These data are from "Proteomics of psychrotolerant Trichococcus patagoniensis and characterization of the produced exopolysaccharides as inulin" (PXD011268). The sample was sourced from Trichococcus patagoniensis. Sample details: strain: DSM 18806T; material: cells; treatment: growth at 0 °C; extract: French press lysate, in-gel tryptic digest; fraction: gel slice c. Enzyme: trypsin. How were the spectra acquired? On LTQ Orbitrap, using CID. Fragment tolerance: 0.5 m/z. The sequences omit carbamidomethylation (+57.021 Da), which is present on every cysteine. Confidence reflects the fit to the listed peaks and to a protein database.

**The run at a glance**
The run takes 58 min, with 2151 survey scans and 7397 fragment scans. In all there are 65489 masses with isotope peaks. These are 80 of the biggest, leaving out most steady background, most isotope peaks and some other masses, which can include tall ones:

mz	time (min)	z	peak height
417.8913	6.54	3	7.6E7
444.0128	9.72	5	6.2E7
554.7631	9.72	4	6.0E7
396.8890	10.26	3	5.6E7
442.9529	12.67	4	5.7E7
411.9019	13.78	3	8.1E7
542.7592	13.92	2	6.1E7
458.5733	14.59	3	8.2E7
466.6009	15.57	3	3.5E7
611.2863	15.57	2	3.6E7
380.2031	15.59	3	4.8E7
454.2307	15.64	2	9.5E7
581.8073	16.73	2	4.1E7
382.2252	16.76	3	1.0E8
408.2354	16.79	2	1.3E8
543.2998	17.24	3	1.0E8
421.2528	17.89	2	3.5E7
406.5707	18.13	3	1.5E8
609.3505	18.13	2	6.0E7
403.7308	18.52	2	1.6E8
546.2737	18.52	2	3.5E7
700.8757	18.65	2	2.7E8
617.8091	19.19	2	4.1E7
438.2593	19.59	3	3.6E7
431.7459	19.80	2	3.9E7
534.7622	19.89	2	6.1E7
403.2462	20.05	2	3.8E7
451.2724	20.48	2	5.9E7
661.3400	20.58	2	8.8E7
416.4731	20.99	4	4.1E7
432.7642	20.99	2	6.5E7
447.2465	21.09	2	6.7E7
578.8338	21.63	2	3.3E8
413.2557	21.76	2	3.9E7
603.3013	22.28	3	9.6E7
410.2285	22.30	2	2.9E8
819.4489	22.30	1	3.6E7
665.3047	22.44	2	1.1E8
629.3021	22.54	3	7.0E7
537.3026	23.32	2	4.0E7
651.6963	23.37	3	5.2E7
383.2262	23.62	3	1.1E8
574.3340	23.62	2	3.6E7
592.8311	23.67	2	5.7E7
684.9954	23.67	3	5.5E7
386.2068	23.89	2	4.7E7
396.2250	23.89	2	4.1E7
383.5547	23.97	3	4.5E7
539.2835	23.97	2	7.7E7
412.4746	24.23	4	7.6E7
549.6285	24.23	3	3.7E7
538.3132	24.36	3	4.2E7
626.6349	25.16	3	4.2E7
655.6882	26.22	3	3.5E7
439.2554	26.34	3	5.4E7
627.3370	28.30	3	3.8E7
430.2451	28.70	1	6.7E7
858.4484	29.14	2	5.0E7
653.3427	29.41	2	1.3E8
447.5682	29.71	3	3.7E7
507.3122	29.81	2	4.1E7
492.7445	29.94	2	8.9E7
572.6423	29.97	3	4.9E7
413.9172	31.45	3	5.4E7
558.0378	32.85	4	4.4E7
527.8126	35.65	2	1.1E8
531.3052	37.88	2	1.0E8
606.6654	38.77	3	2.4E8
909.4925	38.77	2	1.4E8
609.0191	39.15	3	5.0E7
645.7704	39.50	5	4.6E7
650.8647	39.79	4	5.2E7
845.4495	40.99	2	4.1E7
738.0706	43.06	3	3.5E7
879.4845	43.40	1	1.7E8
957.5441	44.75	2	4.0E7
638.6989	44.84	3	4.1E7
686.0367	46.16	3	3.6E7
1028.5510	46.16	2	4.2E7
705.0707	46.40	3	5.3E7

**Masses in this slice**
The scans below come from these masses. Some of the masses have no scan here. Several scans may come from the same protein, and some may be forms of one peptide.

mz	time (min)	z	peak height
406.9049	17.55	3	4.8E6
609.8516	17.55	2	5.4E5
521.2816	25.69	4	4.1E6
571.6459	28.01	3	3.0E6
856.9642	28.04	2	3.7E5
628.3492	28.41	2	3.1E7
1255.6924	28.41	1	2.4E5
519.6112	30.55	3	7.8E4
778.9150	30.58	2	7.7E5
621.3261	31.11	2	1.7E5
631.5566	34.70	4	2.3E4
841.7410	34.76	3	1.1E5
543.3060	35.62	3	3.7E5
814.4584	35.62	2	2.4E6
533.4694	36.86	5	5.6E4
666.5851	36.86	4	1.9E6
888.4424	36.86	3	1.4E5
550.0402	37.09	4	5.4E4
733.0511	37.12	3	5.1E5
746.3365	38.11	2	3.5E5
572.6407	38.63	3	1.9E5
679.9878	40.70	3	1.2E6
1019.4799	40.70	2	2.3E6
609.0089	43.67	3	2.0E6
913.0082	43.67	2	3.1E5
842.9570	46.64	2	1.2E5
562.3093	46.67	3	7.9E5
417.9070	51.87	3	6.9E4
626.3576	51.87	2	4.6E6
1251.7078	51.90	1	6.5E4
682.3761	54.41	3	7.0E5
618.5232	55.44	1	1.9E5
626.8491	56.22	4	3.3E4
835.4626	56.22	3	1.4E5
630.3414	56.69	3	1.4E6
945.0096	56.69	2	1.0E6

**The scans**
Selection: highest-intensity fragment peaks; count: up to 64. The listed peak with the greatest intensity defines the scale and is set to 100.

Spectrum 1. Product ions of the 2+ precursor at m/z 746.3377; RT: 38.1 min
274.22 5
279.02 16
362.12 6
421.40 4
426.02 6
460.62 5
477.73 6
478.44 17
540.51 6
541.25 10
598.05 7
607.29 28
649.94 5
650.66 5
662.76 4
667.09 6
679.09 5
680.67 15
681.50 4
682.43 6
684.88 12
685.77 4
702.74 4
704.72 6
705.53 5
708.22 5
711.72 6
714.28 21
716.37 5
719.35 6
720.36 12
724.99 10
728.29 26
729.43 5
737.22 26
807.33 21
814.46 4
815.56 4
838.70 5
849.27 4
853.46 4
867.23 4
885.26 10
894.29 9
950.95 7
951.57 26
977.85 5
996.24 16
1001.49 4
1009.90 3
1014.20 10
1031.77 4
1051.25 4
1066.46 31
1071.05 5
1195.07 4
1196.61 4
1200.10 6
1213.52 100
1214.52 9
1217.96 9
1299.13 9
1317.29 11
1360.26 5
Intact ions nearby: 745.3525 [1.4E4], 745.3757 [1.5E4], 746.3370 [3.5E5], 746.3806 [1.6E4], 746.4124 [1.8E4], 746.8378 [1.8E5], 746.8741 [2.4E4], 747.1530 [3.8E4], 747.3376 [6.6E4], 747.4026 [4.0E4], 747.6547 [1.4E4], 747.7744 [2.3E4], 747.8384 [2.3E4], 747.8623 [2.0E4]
Labelled peaks: y2 +VR at 274.22; y4 +GF at 478.44; y5 +E at 607.29; y6 +I at 720.36; y7 +S at 807.33; y8 +S at 894.29; y9 +G at 951.57; y10 +D at 1066.46; y11 +F at 1213.52; y12^2 +M[Oxidation] at 680.67; b2 +MM[Oxidation] at 279.02; b3 +F at 426.02; b4 +D at 541.25; b5 +G at 598.05; b8 +SSI at 885.26; b9 +E at 1014.20; b12 +GFV at 1317.29; y11-NH3 at 1196.61; b6-H2O at 667.09; b8-H2O at 867.23; b9-H2O at 996.24; parent-H2O^2 at 737.22; y11+i at 1214.52
Candidate: MM[Oxidation]FDGSSIEGFVR - 0.95
Protein: Glutamine synthetase (C8U37_111101, A0A2T5IJL2)

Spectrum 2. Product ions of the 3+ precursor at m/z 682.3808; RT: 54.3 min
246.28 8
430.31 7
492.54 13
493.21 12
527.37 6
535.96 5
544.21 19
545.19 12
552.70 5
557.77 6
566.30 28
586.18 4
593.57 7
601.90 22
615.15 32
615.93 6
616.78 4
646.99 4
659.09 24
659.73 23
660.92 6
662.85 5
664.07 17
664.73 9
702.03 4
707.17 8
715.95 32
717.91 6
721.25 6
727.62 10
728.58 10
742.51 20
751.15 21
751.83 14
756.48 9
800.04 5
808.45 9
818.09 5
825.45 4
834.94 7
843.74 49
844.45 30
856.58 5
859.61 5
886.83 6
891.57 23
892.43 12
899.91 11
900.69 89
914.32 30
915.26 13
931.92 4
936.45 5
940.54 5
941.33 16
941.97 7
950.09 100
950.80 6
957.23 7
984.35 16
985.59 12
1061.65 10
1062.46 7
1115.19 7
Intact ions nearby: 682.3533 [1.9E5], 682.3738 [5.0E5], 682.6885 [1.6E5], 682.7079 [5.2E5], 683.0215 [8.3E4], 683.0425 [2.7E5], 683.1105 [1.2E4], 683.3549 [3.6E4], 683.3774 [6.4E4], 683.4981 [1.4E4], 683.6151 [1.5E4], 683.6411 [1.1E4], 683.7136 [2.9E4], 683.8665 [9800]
Labelled peaks: y2 +VK at 246.28; y4 +AL at 430.31; y5 +N at 544.21; y6 +A at 615.15; y7 +L at 728.58; y9 +AD at 914.32; y10 +F at 1061.65; b9 at 984.35; b9^2 at 492.54; b10^2 +F at 566.30; b11^2 +A at 601.90; b12^2 +D at 659.09; b13^2 +L at 715.95; b15^2 +AN at 808.45; b16^2 +A at 843.74; b17^2 +L at 900.69; b18^2 +V at 950.09; y8-H2O at 825.45; b14-H2O^2 at 742.51; b17-H2O^2 at 891.57; y9+i at 915.26; y10+i at 1062.46
Candidate: RGEALSIEQFADLANALVK - 0.99
Protein: Ribosomal RNA small subunit methyltransferase A (rsmA, A0A2T5IPB5)

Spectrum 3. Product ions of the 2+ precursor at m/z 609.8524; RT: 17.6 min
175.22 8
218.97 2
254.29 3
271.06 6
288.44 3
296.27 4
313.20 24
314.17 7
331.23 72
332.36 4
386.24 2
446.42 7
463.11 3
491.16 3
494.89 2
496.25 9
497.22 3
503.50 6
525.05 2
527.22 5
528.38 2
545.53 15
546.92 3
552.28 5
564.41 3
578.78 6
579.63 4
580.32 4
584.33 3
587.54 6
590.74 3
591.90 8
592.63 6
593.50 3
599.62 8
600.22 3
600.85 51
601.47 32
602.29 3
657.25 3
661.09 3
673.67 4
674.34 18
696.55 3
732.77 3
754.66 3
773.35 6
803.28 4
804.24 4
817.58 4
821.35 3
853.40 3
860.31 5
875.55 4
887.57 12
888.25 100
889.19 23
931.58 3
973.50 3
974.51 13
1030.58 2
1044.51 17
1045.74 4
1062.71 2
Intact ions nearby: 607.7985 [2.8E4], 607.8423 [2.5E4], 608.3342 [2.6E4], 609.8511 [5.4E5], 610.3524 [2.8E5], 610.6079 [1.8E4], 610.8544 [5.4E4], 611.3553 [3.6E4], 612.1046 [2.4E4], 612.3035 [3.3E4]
Labelled peaks: y1 +R at 175.22; y2 +R at 331.23; y3 +D at 446.42; y6 +FEV at 821.35; y8^2 +VA at 496.25; b7 at 773.35; b8 +D at 888.25; b9 +R at 1044.51; y2-H2O at 313.20; y8-H2O at 973.50; y8-NH3 at 974.51; b5 or y4 at 545.53; y5 or b6 at 674.34; parent-H2O^2 at 600.85; b8+i at 889.19
Candidate: KVVAFEVDRR - 0.99
Protein: Ribosomal RNA small subunit methyltransferase A (rsmA, A0A2T5IPB5)

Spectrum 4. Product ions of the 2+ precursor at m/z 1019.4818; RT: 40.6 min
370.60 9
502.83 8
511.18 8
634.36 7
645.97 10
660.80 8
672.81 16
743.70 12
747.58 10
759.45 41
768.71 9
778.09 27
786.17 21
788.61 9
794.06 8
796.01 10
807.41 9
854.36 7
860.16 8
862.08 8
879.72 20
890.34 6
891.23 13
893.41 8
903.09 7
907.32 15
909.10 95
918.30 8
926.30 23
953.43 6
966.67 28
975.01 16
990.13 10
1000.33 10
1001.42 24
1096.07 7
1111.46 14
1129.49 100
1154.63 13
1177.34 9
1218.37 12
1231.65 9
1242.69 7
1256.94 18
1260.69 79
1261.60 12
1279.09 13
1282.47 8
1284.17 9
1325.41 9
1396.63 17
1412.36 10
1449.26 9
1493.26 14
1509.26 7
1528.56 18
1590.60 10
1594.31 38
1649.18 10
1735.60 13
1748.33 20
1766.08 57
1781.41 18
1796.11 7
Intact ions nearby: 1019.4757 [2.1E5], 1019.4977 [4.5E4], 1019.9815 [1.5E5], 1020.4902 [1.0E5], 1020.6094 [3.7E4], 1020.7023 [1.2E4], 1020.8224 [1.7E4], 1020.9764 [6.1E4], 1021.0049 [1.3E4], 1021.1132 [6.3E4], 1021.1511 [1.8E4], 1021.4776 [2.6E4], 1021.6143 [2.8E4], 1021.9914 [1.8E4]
Labelled peaks: y8 at 860.16; y11 +PDG at 1129.49; y12 +M at 1260.69; y14^2 +IY at 768.71; b6 at 778.09; b7 +M at 909.10; b11 at 1279.09; b14 +PFA at 1594.31; b7-H2O at 891.23; y7 or y14-H2O^2 at 759.45; y12+i at 1261.60
Candidate: LICDIYMPDGTPFAGDPR - 0.90
Protein: Glutamine synthetase (C8U37_111101, A0A2T5IJL2)

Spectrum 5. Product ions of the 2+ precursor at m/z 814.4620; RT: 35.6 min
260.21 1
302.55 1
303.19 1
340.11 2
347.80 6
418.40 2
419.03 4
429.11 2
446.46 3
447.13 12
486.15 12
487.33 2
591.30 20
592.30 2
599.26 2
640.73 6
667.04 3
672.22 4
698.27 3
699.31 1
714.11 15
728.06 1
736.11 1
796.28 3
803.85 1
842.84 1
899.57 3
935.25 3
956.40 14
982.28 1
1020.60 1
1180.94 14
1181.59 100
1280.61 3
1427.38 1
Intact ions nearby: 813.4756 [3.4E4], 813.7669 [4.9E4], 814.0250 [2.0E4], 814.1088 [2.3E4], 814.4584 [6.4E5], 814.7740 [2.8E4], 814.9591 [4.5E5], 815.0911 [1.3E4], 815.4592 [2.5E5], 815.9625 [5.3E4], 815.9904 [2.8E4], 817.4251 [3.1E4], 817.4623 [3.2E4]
Labelled peaks: y9 at 956.40; y11 +PQ at 1181.59; y11^2 at 591.30; y12 +V at 1280.61; y12^2 at 640.73; y13^2 +F at 714.11; b4 at 447.13; b6 +PQ at 672.22; b4-H2O at 429.11; a4 at 419.03
Candidate: TVFVPQPNVDSAILK - 0.90
Protein: Ribosomal RNA small subunit methyltransferase A (rsmA, A0A2T5IPB5)

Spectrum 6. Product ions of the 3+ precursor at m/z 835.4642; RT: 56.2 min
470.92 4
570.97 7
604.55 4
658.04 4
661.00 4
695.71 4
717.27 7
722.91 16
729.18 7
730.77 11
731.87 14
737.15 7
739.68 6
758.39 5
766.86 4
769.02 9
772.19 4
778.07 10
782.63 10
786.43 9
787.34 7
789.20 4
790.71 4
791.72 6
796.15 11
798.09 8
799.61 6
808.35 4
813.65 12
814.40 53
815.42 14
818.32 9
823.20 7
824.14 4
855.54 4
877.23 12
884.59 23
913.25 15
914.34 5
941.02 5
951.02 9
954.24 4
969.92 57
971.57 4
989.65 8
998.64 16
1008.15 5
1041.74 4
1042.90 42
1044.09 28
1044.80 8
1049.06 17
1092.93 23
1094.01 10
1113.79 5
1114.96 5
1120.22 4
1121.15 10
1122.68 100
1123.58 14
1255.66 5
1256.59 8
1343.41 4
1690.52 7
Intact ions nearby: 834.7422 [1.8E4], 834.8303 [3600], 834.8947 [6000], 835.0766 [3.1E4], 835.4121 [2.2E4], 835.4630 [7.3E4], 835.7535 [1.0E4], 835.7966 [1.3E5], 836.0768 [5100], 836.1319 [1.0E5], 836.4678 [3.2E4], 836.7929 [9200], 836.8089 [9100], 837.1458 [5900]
Labelled peaks: y6 at 717.27; y7 +P at 814.40; y8 +V at 913.25; y11 +NVE at 1255.66; y14^2 +TIK at 799.61; y16^2 +LG at 884.59; y17^2 +I at 941.02; y18^2 +D at 998.64; y19^2 +T at 1049.06; y20^2 +F at 1122.68; b6 at 737.15; b13^2 at 731.87; b17^2 at 951.02; b20^2 +SQL at 1114.96; b13-H2O^2 at 722.91; b14^2 or y7-H2O at 796.15; y7+i at 815.42; y8+i at 914.34
Candidate: LM[Oxidation]FTDILGTIKNVEVPISQLEK - 0.99
Protein: Glutamine synthetase (C8U37_111101, A0A2T5IJL2)

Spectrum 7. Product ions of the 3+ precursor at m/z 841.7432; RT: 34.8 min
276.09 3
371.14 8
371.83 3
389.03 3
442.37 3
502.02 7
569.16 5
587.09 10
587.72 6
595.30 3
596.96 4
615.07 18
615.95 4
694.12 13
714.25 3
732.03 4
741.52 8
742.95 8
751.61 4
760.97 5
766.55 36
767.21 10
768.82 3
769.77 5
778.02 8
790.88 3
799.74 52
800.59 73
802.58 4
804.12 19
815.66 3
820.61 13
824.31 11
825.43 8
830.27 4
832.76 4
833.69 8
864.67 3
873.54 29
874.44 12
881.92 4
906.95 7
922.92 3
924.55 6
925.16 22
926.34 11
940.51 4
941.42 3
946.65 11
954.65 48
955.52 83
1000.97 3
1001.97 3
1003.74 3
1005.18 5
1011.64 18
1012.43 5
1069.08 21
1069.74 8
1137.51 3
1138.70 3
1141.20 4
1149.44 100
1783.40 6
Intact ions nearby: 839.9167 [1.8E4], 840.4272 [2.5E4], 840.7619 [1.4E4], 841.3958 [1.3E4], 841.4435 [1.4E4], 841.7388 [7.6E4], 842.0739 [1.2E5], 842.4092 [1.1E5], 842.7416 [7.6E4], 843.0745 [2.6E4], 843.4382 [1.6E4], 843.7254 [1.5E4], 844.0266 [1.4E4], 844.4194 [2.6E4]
Labelled peaks: y6 at 741.52; y6^2 at 371.14; y13^2 at 694.12; y15^2 +PD at 799.74; y16^2 +M[Oxidation] at 873.54; y17^2 +Y at 954.65; y18^2 +I at 1011.64; y19^2 +D at 1069.08; y20^2 +C at 1149.44; y20^3 at 766.55; y21^3 +I at 804.12; b4 at 502.02; b5 +I at 615.07; b6 +Y at 778.02; b7 +M[Oxidation] at 925.16; y15-H2O^2 at 790.88; a5 at 587.09; b5+i at 615.95; b7+i at 926.34
Candidate: LICDIYM[Oxidation]PDGTPFAGDPRNNLK - 0.90
Protein: Glutamine synthetase (C8U37_111101, A0A2T5IJL2)

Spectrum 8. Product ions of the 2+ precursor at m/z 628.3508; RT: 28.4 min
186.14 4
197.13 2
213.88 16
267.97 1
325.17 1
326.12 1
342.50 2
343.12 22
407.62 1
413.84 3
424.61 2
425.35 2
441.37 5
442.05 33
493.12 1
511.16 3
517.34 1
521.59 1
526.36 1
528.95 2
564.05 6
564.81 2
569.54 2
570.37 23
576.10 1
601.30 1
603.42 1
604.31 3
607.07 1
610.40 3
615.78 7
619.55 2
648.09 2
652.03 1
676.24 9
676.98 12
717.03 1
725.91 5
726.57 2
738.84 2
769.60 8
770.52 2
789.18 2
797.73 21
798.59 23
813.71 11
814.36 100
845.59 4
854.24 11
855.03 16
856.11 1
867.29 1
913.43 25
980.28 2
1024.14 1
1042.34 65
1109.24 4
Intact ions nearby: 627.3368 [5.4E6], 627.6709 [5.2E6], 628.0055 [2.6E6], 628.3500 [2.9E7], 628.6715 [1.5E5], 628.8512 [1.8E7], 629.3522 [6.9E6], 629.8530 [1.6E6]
Labelled peaks: y5 at 604.31; y7 +PI at 814.36; y8 +V at 913.43; y9 +E at 1042.34; b2 +NV at 213.88; b3 +E at 343.12; b4 +V at 442.05; b10 at 1109.24; b2-NH3 at 197.13; a2 at 186.14; a5 at 511.16
Candidate: NVEVPISQLEK - 0.99
Protein: Glutamine synthetase (C8U37_111101, A0A2T5IJL2)

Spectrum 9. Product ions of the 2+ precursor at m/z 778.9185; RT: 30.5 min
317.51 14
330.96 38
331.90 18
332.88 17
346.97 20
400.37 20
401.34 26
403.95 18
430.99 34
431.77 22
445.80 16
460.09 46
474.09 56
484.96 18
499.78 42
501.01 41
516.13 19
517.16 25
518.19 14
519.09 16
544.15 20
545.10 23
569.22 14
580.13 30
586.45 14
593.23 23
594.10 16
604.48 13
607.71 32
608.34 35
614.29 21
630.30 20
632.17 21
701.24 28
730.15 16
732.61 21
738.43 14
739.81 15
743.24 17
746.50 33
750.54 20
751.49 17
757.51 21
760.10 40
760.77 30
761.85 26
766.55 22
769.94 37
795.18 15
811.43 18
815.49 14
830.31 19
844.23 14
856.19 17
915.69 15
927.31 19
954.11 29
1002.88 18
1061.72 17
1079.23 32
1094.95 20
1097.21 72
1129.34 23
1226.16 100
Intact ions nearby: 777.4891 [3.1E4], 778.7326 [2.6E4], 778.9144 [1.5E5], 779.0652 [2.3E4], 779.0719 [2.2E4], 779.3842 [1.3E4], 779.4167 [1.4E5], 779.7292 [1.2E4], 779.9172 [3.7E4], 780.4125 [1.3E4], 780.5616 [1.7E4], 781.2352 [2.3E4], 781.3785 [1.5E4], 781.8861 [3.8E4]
Labelled peaks: y3 +PSK at 330.96; y4 +E at 460.09; y6 +GI at 630.30; y7 +A at 701.24; y8 +E at 830.31; y11 +GLE at 1129.34; y15^2 at 743.24; b6 at 484.96; b9 +LEE at 856.19; b10 +A at 927.31; b12 +GI at 1097.21; b7-H2O at 580.13; parent-H2O^2 at 769.94
Candidate: AALTAGLEEAGIEPSK - 0.98
Protein: Ribosomal RNA small subunit methyltransferase A (rsmA, A0A2T5IPB5)

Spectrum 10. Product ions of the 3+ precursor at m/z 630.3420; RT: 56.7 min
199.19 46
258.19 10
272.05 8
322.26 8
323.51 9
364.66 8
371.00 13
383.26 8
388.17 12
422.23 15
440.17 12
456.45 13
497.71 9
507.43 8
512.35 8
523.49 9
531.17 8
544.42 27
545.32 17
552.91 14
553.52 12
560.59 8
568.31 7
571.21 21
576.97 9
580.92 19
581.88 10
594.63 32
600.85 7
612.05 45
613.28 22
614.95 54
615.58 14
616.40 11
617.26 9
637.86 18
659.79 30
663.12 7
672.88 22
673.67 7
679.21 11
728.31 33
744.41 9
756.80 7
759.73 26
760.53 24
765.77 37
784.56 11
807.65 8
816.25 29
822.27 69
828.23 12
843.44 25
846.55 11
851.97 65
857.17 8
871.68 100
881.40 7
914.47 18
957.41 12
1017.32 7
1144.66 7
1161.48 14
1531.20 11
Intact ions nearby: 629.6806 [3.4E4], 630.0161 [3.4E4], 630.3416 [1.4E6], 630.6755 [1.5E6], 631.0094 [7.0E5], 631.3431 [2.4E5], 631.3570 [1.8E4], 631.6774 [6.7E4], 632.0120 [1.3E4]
Against scan 2, this peptide measures about 156.12 Da lighter. Recurring here: scan 2's y5, y6, y7 and y9. Moved by the same mass, divided by the ion's charge: that scan's b9 to 828.23 (b8 here), b13^2 to 637.86 (b12^2 here), b16^2 to 765.77 (b15^2 here), b17^2 to 822.27 (b16^2 here), b18^2 to 871.68 (b17^2 here).
Labelled peaks: y5 at 544.42; y6 +A at 615.58; y7 +L at 728.31; y7^2 at 364.66; y8 +D at 843.44; y8^2 at 422.23; y9 +A at 914.47; y10^2 +F at 531.17; y12^2 +EQ at 659.79; y14^2 +SI at 759.73; y15^2 +L at 816.25; y16^2 +A at 851.97; b3 +GEA at 258.19; b4 +L at 371.00; b6 +SI at 571.21; b8 +EQ at 828.23; b11 +FAD at 1161.48; b12^2 +L at 637.86; b15^2 +ANA at 765.77; b16^2 +L at 822.27; b17^2 +V at 871.68; b5-H2O at 440.17; b9-H2O at 957.41; b15-H2O^2 at 756.80
Candidate: GEALSIEQFADLANALVK - 0.99
Protein: Ribosomal RNA small subunit methyltransferase A (rsmA, A0A2T5IPB5)

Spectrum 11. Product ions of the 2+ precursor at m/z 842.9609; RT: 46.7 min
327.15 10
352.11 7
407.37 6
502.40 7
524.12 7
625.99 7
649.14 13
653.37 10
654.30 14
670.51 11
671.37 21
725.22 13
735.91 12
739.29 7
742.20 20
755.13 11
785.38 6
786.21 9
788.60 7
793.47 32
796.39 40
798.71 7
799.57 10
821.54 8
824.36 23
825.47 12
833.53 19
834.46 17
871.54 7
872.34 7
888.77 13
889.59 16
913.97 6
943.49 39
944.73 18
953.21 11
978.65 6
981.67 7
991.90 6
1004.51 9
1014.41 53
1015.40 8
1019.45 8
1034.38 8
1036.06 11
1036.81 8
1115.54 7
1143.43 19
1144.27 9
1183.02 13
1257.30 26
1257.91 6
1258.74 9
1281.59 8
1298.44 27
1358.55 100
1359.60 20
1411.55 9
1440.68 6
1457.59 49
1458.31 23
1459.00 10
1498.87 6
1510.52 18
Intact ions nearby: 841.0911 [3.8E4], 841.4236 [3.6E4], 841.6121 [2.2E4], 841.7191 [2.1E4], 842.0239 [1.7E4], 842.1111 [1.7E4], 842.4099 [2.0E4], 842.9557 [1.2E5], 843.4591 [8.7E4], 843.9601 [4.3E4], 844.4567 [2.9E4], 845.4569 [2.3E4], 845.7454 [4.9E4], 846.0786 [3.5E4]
Labelled peaks: y4 at 502.40; y5 +F at 649.14; y6 +F at 796.39; y7 +F at 943.49; y8 +A at 1014.41; y9 +E at 1143.43; y10 +N at 1257.30; y11 +T at 1358.55; y12 +V at 1457.59; y13^2 +K at 793.47; b3 +VKV at 327.15; b6 +TNE at 671.37; b7 +A at 742.20; b11 at 1298.44; b12 +L at 1411.55; b13 +V at 1510.52; y12-NH3 at 1440.68; b5-H2O at 524.12; b6-H2O at 653.37; b6-NH3 at 654.30; b7-NH3 at 725.22; b8-NH3 at 872.34; b9-NH3 at 1019.45; b11-NH3 at 1281.59; y8+i at 1015.40; y9+i at 1144.27; y11+i at 1359.60
Candidate: VKVTNEAFFFDLVR - 0.99
Protein: Ribosomal RNA small subunit methyltransferase A (rsmA, A0A2T5IPB5)

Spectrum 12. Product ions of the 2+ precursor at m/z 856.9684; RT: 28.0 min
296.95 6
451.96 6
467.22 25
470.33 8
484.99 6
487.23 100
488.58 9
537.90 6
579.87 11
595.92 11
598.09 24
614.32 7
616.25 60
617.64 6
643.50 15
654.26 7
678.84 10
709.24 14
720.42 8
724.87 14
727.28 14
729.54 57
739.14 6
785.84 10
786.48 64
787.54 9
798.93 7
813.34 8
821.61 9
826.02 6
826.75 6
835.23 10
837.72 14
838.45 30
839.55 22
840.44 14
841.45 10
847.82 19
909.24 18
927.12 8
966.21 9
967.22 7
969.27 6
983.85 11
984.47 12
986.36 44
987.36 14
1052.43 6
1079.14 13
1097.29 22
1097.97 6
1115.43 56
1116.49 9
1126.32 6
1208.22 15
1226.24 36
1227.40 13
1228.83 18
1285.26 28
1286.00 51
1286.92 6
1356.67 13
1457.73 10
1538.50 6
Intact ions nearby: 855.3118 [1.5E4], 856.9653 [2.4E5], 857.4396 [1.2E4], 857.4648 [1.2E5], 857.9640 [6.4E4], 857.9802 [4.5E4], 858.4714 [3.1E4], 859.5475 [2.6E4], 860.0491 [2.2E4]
Relative to scan 9, this peptide measures about 156.10 Da heavier. The peaks in common include scan 9's b10 and b12. Moved by the same mass, divided by the ion's charge: scan 9's y3 to 487.23 (y4 here), y4 to 616.25 (y5 here), y6 to 786.48 (y7 here), y8 to 986.36 (y9 here), y15^2 to 821.61 (y16^2 here).
Labelled peaks: y4 at 487.23; y5 +E at 616.25; y7 +GI at 786.48; y9 +EA at 986.36; y10 +E at 1115.43; y12^2 +GL at 643.50; y13 +A at 1356.67; y13^2 at 678.84; y14 +T at 1457.73; y15^2 +L at 785.84; y16^2 +A at 821.61; b8 at 727.28; b10 +EA at 927.12; b11 +G at 984.47; b12 +I at 1097.29; b13 +E at 1226.24; b16 +PSK at 1538.50; y4-NH3 at 470.33; y9-NH3 at 969.27; y14-H2O^2 at 720.42; b6-H2O at 467.22; b8-H2O at 709.24; b9-H2O at 838.45; b10-H2O at 909.24; b7 or y5-H2O at 598.09; y14^2 or y6 at 729.54; parent-H2O^2 at 847.82; y7+i at 787.54; y9+i at 987.36; y10+i at 1116.49; b13+i at 1227.40
Candidate: AALTAGLEEAGIEPSKR - 0.99
Protein: Ribosomal RNA small subunit methyltransferase A (rsmA, A0A2T5IPB5)

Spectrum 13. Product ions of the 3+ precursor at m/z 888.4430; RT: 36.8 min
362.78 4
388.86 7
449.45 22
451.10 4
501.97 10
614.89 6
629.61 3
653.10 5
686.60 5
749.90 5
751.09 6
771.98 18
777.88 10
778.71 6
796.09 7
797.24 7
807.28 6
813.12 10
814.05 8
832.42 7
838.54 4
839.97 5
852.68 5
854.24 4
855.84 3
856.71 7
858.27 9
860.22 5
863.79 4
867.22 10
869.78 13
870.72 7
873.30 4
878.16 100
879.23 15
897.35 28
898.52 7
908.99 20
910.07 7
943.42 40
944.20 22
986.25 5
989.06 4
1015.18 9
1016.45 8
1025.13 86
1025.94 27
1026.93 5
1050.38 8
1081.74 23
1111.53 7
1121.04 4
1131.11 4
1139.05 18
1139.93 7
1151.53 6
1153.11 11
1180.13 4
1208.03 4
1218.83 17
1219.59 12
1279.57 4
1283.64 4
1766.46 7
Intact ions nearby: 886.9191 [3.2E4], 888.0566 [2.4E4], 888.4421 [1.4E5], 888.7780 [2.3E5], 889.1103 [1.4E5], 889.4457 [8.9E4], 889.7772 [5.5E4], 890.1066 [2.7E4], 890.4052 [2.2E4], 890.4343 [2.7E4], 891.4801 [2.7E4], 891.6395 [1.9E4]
Relative to scan 4, the neutral mass is about 625.36 Da heavier. Shared peaks include that scan's b7 and b11. Shifted by that mass, divided by the ion's charge: that scan's y14^2 to 1081.74 (y19^2 here).
Labelled peaks: y7 at 897.35; y7^2 at 449.45; y14^2 at 771.98; y16^2 +PD at 878.16; y17^2 +M at 943.42; y18^2 +Y at 1025.13; y19^2 +I at 1081.74; y20^2 +D at 1139.05; y21^2 +C at 1218.83; y21^3 at 813.12; b4 at 501.97; b7 +IYM at 908.99; b11 at 1279.57; b16 at 1766.46; y7+i at 898.52; b7+i at 910.07
Candidate: LICDIYMPDGTPFAGDPRNNLKR - 0.90
Protein: Glutamine synthetase (C8U37_111101, A0A2T5IJL2)

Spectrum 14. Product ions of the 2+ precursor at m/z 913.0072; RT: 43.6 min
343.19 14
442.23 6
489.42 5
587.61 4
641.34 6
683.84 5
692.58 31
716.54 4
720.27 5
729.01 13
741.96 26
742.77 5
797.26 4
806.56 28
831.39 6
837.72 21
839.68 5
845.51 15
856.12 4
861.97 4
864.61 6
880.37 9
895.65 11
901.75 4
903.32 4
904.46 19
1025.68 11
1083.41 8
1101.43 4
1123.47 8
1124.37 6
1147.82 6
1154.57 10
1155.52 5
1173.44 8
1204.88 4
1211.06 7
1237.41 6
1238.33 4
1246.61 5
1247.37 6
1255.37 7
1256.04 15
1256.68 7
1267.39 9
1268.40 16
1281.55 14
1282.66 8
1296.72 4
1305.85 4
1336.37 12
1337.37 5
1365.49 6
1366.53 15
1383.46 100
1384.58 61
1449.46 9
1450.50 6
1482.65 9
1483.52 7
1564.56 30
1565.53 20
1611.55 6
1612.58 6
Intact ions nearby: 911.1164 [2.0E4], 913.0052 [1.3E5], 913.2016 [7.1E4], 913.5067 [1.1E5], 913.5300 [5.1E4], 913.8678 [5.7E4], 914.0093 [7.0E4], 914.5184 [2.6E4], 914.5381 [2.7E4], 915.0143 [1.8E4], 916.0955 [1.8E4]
Against scan 8, this peptide measures about 569.31 Da heavier. Shared peaks include that scan's b3. Moved by the same mass: scan 8's y5 to 1173.44 (y10 here), y7 to 1383.46 (y12 here), y8 to 1482.65 (y13 here), y9 to 1611.55 (y14 here).
Labelled peaks: y10 at 1173.44; y12 +PI at 1383.46; y12^2 at 692.58; y13 +V at 1482.65; y13^2 at 741.96; y14 +E at 1611.55; y14^2 at 806.56; b3 +NVE at 343.19; b11 at 1237.41; b12 +V at 1336.37; b13 +L at 1449.46; b14 +D at 1564.56; y11-H2O at 1268.40; y12-H2O at 1365.49; y12-NH3 at 1366.53; b11+i at 1238.33; b12+i at 1337.37; y12+i at 1384.58; b13+i at 1450.50; y13+i at 1483.52; b14+i at 1565.53; y14+i at 1612.58
Candidate: NVEVPISQLEKVLDNK - 0.99
Protein: Glutamine synthetase (C8U37_111101, A0A2T5IJL2)

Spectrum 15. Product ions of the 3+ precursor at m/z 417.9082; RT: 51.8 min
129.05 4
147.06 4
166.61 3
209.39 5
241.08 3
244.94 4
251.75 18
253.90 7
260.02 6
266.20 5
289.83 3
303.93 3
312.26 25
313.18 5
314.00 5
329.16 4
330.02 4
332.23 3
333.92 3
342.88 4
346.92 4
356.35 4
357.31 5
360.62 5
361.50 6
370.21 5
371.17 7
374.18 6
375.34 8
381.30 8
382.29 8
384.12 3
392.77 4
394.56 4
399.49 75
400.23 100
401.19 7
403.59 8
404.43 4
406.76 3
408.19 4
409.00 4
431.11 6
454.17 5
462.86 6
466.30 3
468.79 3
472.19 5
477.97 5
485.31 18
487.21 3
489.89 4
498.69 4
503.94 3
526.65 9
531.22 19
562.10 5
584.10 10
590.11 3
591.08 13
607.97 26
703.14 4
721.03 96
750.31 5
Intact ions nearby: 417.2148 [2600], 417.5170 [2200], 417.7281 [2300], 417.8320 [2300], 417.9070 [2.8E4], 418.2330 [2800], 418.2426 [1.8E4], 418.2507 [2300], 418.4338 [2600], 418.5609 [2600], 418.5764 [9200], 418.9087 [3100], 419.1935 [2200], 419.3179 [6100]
Labelled peaks: y1 +K at 147.06; y2 +I at 260.02; y5 +LGT at 531.22; b2 +LM at 244.94; b5 +FTD at 607.97; b6 +I at 721.03
Candidate: LMFTDILGTIK - 0.99
Protein: Glutamine synthetase (C8U37_111101, A0A2T5IJL2)

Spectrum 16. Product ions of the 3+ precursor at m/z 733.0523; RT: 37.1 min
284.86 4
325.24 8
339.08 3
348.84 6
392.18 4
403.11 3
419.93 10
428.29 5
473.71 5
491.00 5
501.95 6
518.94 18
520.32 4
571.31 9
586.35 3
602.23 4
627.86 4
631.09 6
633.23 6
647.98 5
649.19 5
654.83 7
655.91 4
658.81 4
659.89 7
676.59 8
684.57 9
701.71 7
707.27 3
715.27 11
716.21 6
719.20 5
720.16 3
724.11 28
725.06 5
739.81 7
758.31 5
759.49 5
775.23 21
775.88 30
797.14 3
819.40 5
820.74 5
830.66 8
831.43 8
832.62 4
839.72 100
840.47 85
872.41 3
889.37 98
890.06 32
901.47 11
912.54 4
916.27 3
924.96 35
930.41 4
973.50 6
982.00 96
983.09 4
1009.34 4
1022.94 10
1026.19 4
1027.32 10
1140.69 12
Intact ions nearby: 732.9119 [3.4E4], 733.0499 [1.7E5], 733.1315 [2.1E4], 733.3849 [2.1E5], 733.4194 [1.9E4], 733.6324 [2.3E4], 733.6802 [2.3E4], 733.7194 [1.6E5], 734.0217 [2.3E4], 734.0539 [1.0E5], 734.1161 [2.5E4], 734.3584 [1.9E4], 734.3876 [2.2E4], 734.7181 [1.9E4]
Labelled peaks: y11^2 at 659.89; y13^2 +AC at 775.88; y14^2 +E at 839.72; y15^2 +V at 889.37; y16^2 +A at 924.96; y17^2 +N at 982.00; b7 at 719.20; b18^2 at 1026.19
Candidate: YANAVEACDNIQTFKLIVK - 0.99
Protein: Glutamine synthetase (C8U37_111101, A0A2T5IJL2)

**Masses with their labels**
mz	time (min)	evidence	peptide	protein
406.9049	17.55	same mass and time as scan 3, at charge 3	KVVAFEVDRR	rsmA
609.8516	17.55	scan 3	KVVAFEVDRR	rsmA
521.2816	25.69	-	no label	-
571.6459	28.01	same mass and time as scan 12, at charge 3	AALTAGLEEAGIEPSKR	rsmA
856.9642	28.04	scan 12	AALTAGLEEAGIEPSKR	rsmA
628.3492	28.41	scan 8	NVEVPISQLEK	Glutamine synthetase (A0A2T5IJL2)
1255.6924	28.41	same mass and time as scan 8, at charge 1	NVEVPISQLEK	Glutamine synthetase (A0A2T5IJL2)
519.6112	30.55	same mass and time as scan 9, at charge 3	AALTAGLEEAGIEPSK	rsmA
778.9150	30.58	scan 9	AALTAGLEEAGIEPSK	rsmA
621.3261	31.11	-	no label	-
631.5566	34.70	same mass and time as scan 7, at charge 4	LICDIYM[Oxidation]PDGTPFAGDPRNNLK	Glutamine synthetase (A0A2T5IJL2)
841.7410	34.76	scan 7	LICDIYM[Oxidation]PDGTPFAGDPRNNLK	Glutamine synthetase (A0A2T5IJL2)
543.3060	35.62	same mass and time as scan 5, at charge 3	TVFVPQPNVDSAILK	rsmA
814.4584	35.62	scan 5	TVFVPQPNVDSAILK	rsmA
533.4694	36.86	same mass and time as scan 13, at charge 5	LICDIYMPDGTPFAGDPRNNLKR	Glutamine synthetase (A0A2T5IJL2)
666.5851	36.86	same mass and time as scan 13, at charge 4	LICDIYMPDGTPFAGDPRNNLKR	Glutamine synthetase (A0A2T5IJL2)
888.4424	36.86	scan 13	LICDIYMPDGTPFAGDPRNNLKR	Glutamine synthetase (A0A2T5IJL2)
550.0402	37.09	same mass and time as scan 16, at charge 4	YANAVEACDNIQTFKLIVK	Glutamine synthetase (A0A2T5IJL2)
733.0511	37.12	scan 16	YANAVEACDNIQTFKLIVK	Glutamine synthetase (A0A2T5IJL2)
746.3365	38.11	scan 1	MM[Oxidation]FDGSSIEGFVR	Glutamine synthetase (A0A2T5IJL2)
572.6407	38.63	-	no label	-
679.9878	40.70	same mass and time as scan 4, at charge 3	LICDIYMPDGTPFAGDPR	Glutamine synthetase (A0A2T5IJL2)
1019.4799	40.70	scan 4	LICDIYMPDGTPFAGDPR	Glutamine synthetase (A0A2T5IJL2)
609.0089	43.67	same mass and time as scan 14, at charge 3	NVEVPISQLEKVLDNK	Glutamine synthetase (A0A2T5IJL2)
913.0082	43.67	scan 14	NVEVPISQLEKVLDNK	Glutamine synthetase (A0A2T5IJL2)
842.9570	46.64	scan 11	VKVTNEAFFFDLVR	rsmA
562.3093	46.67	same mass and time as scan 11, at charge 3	VKVTNEAFFFDLVR	rsmA
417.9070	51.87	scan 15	LMFTDILGTIK	Glutamine synthetase (A0A2T5IJL2)
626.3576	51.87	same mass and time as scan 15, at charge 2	LMFTDILGTIK	Glutamine synthetase (A0A2T5IJL2)
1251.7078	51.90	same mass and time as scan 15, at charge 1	LMFTDILGTIK	Glutamine synthetase (A0A2T5IJL2)
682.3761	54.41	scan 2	RGEALSIEQFADLANALVK	rsmA
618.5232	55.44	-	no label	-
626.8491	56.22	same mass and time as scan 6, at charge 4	LM[Oxidation]FTDILGTIKNVEVPISQLEK	Glutamine synthetase (A0A2T5IJL2)
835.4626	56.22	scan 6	LM[Oxidation]FTDILGTIKNVEVPISQLEK	Glutamine synthetase (A0A2T5IJL2)
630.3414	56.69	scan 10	GEALSIEQFADLANALVK	rsmA
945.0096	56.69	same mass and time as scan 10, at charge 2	GEALSIEQFADLANALVK	rsmA

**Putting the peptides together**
- Scans 1, 4, 6, 7, 8, 13, 14, 15 and 16: 9 peptides of Glutamine synthetase (C8U37_111101, A0A2T5IJL2). These scans cover residues 23-62, 92-114 and 201-219 of its 444 residues.
- Scans 2, 3, 5, 9, 10, 11 and 12: 7 peptides of Ribosomal RNA small subunit methyltransferase A (rsmA, A0A2T5IPB5). These scans cover residues 77-86, 198-212, 221-234 and 260-294 of its 299 residues.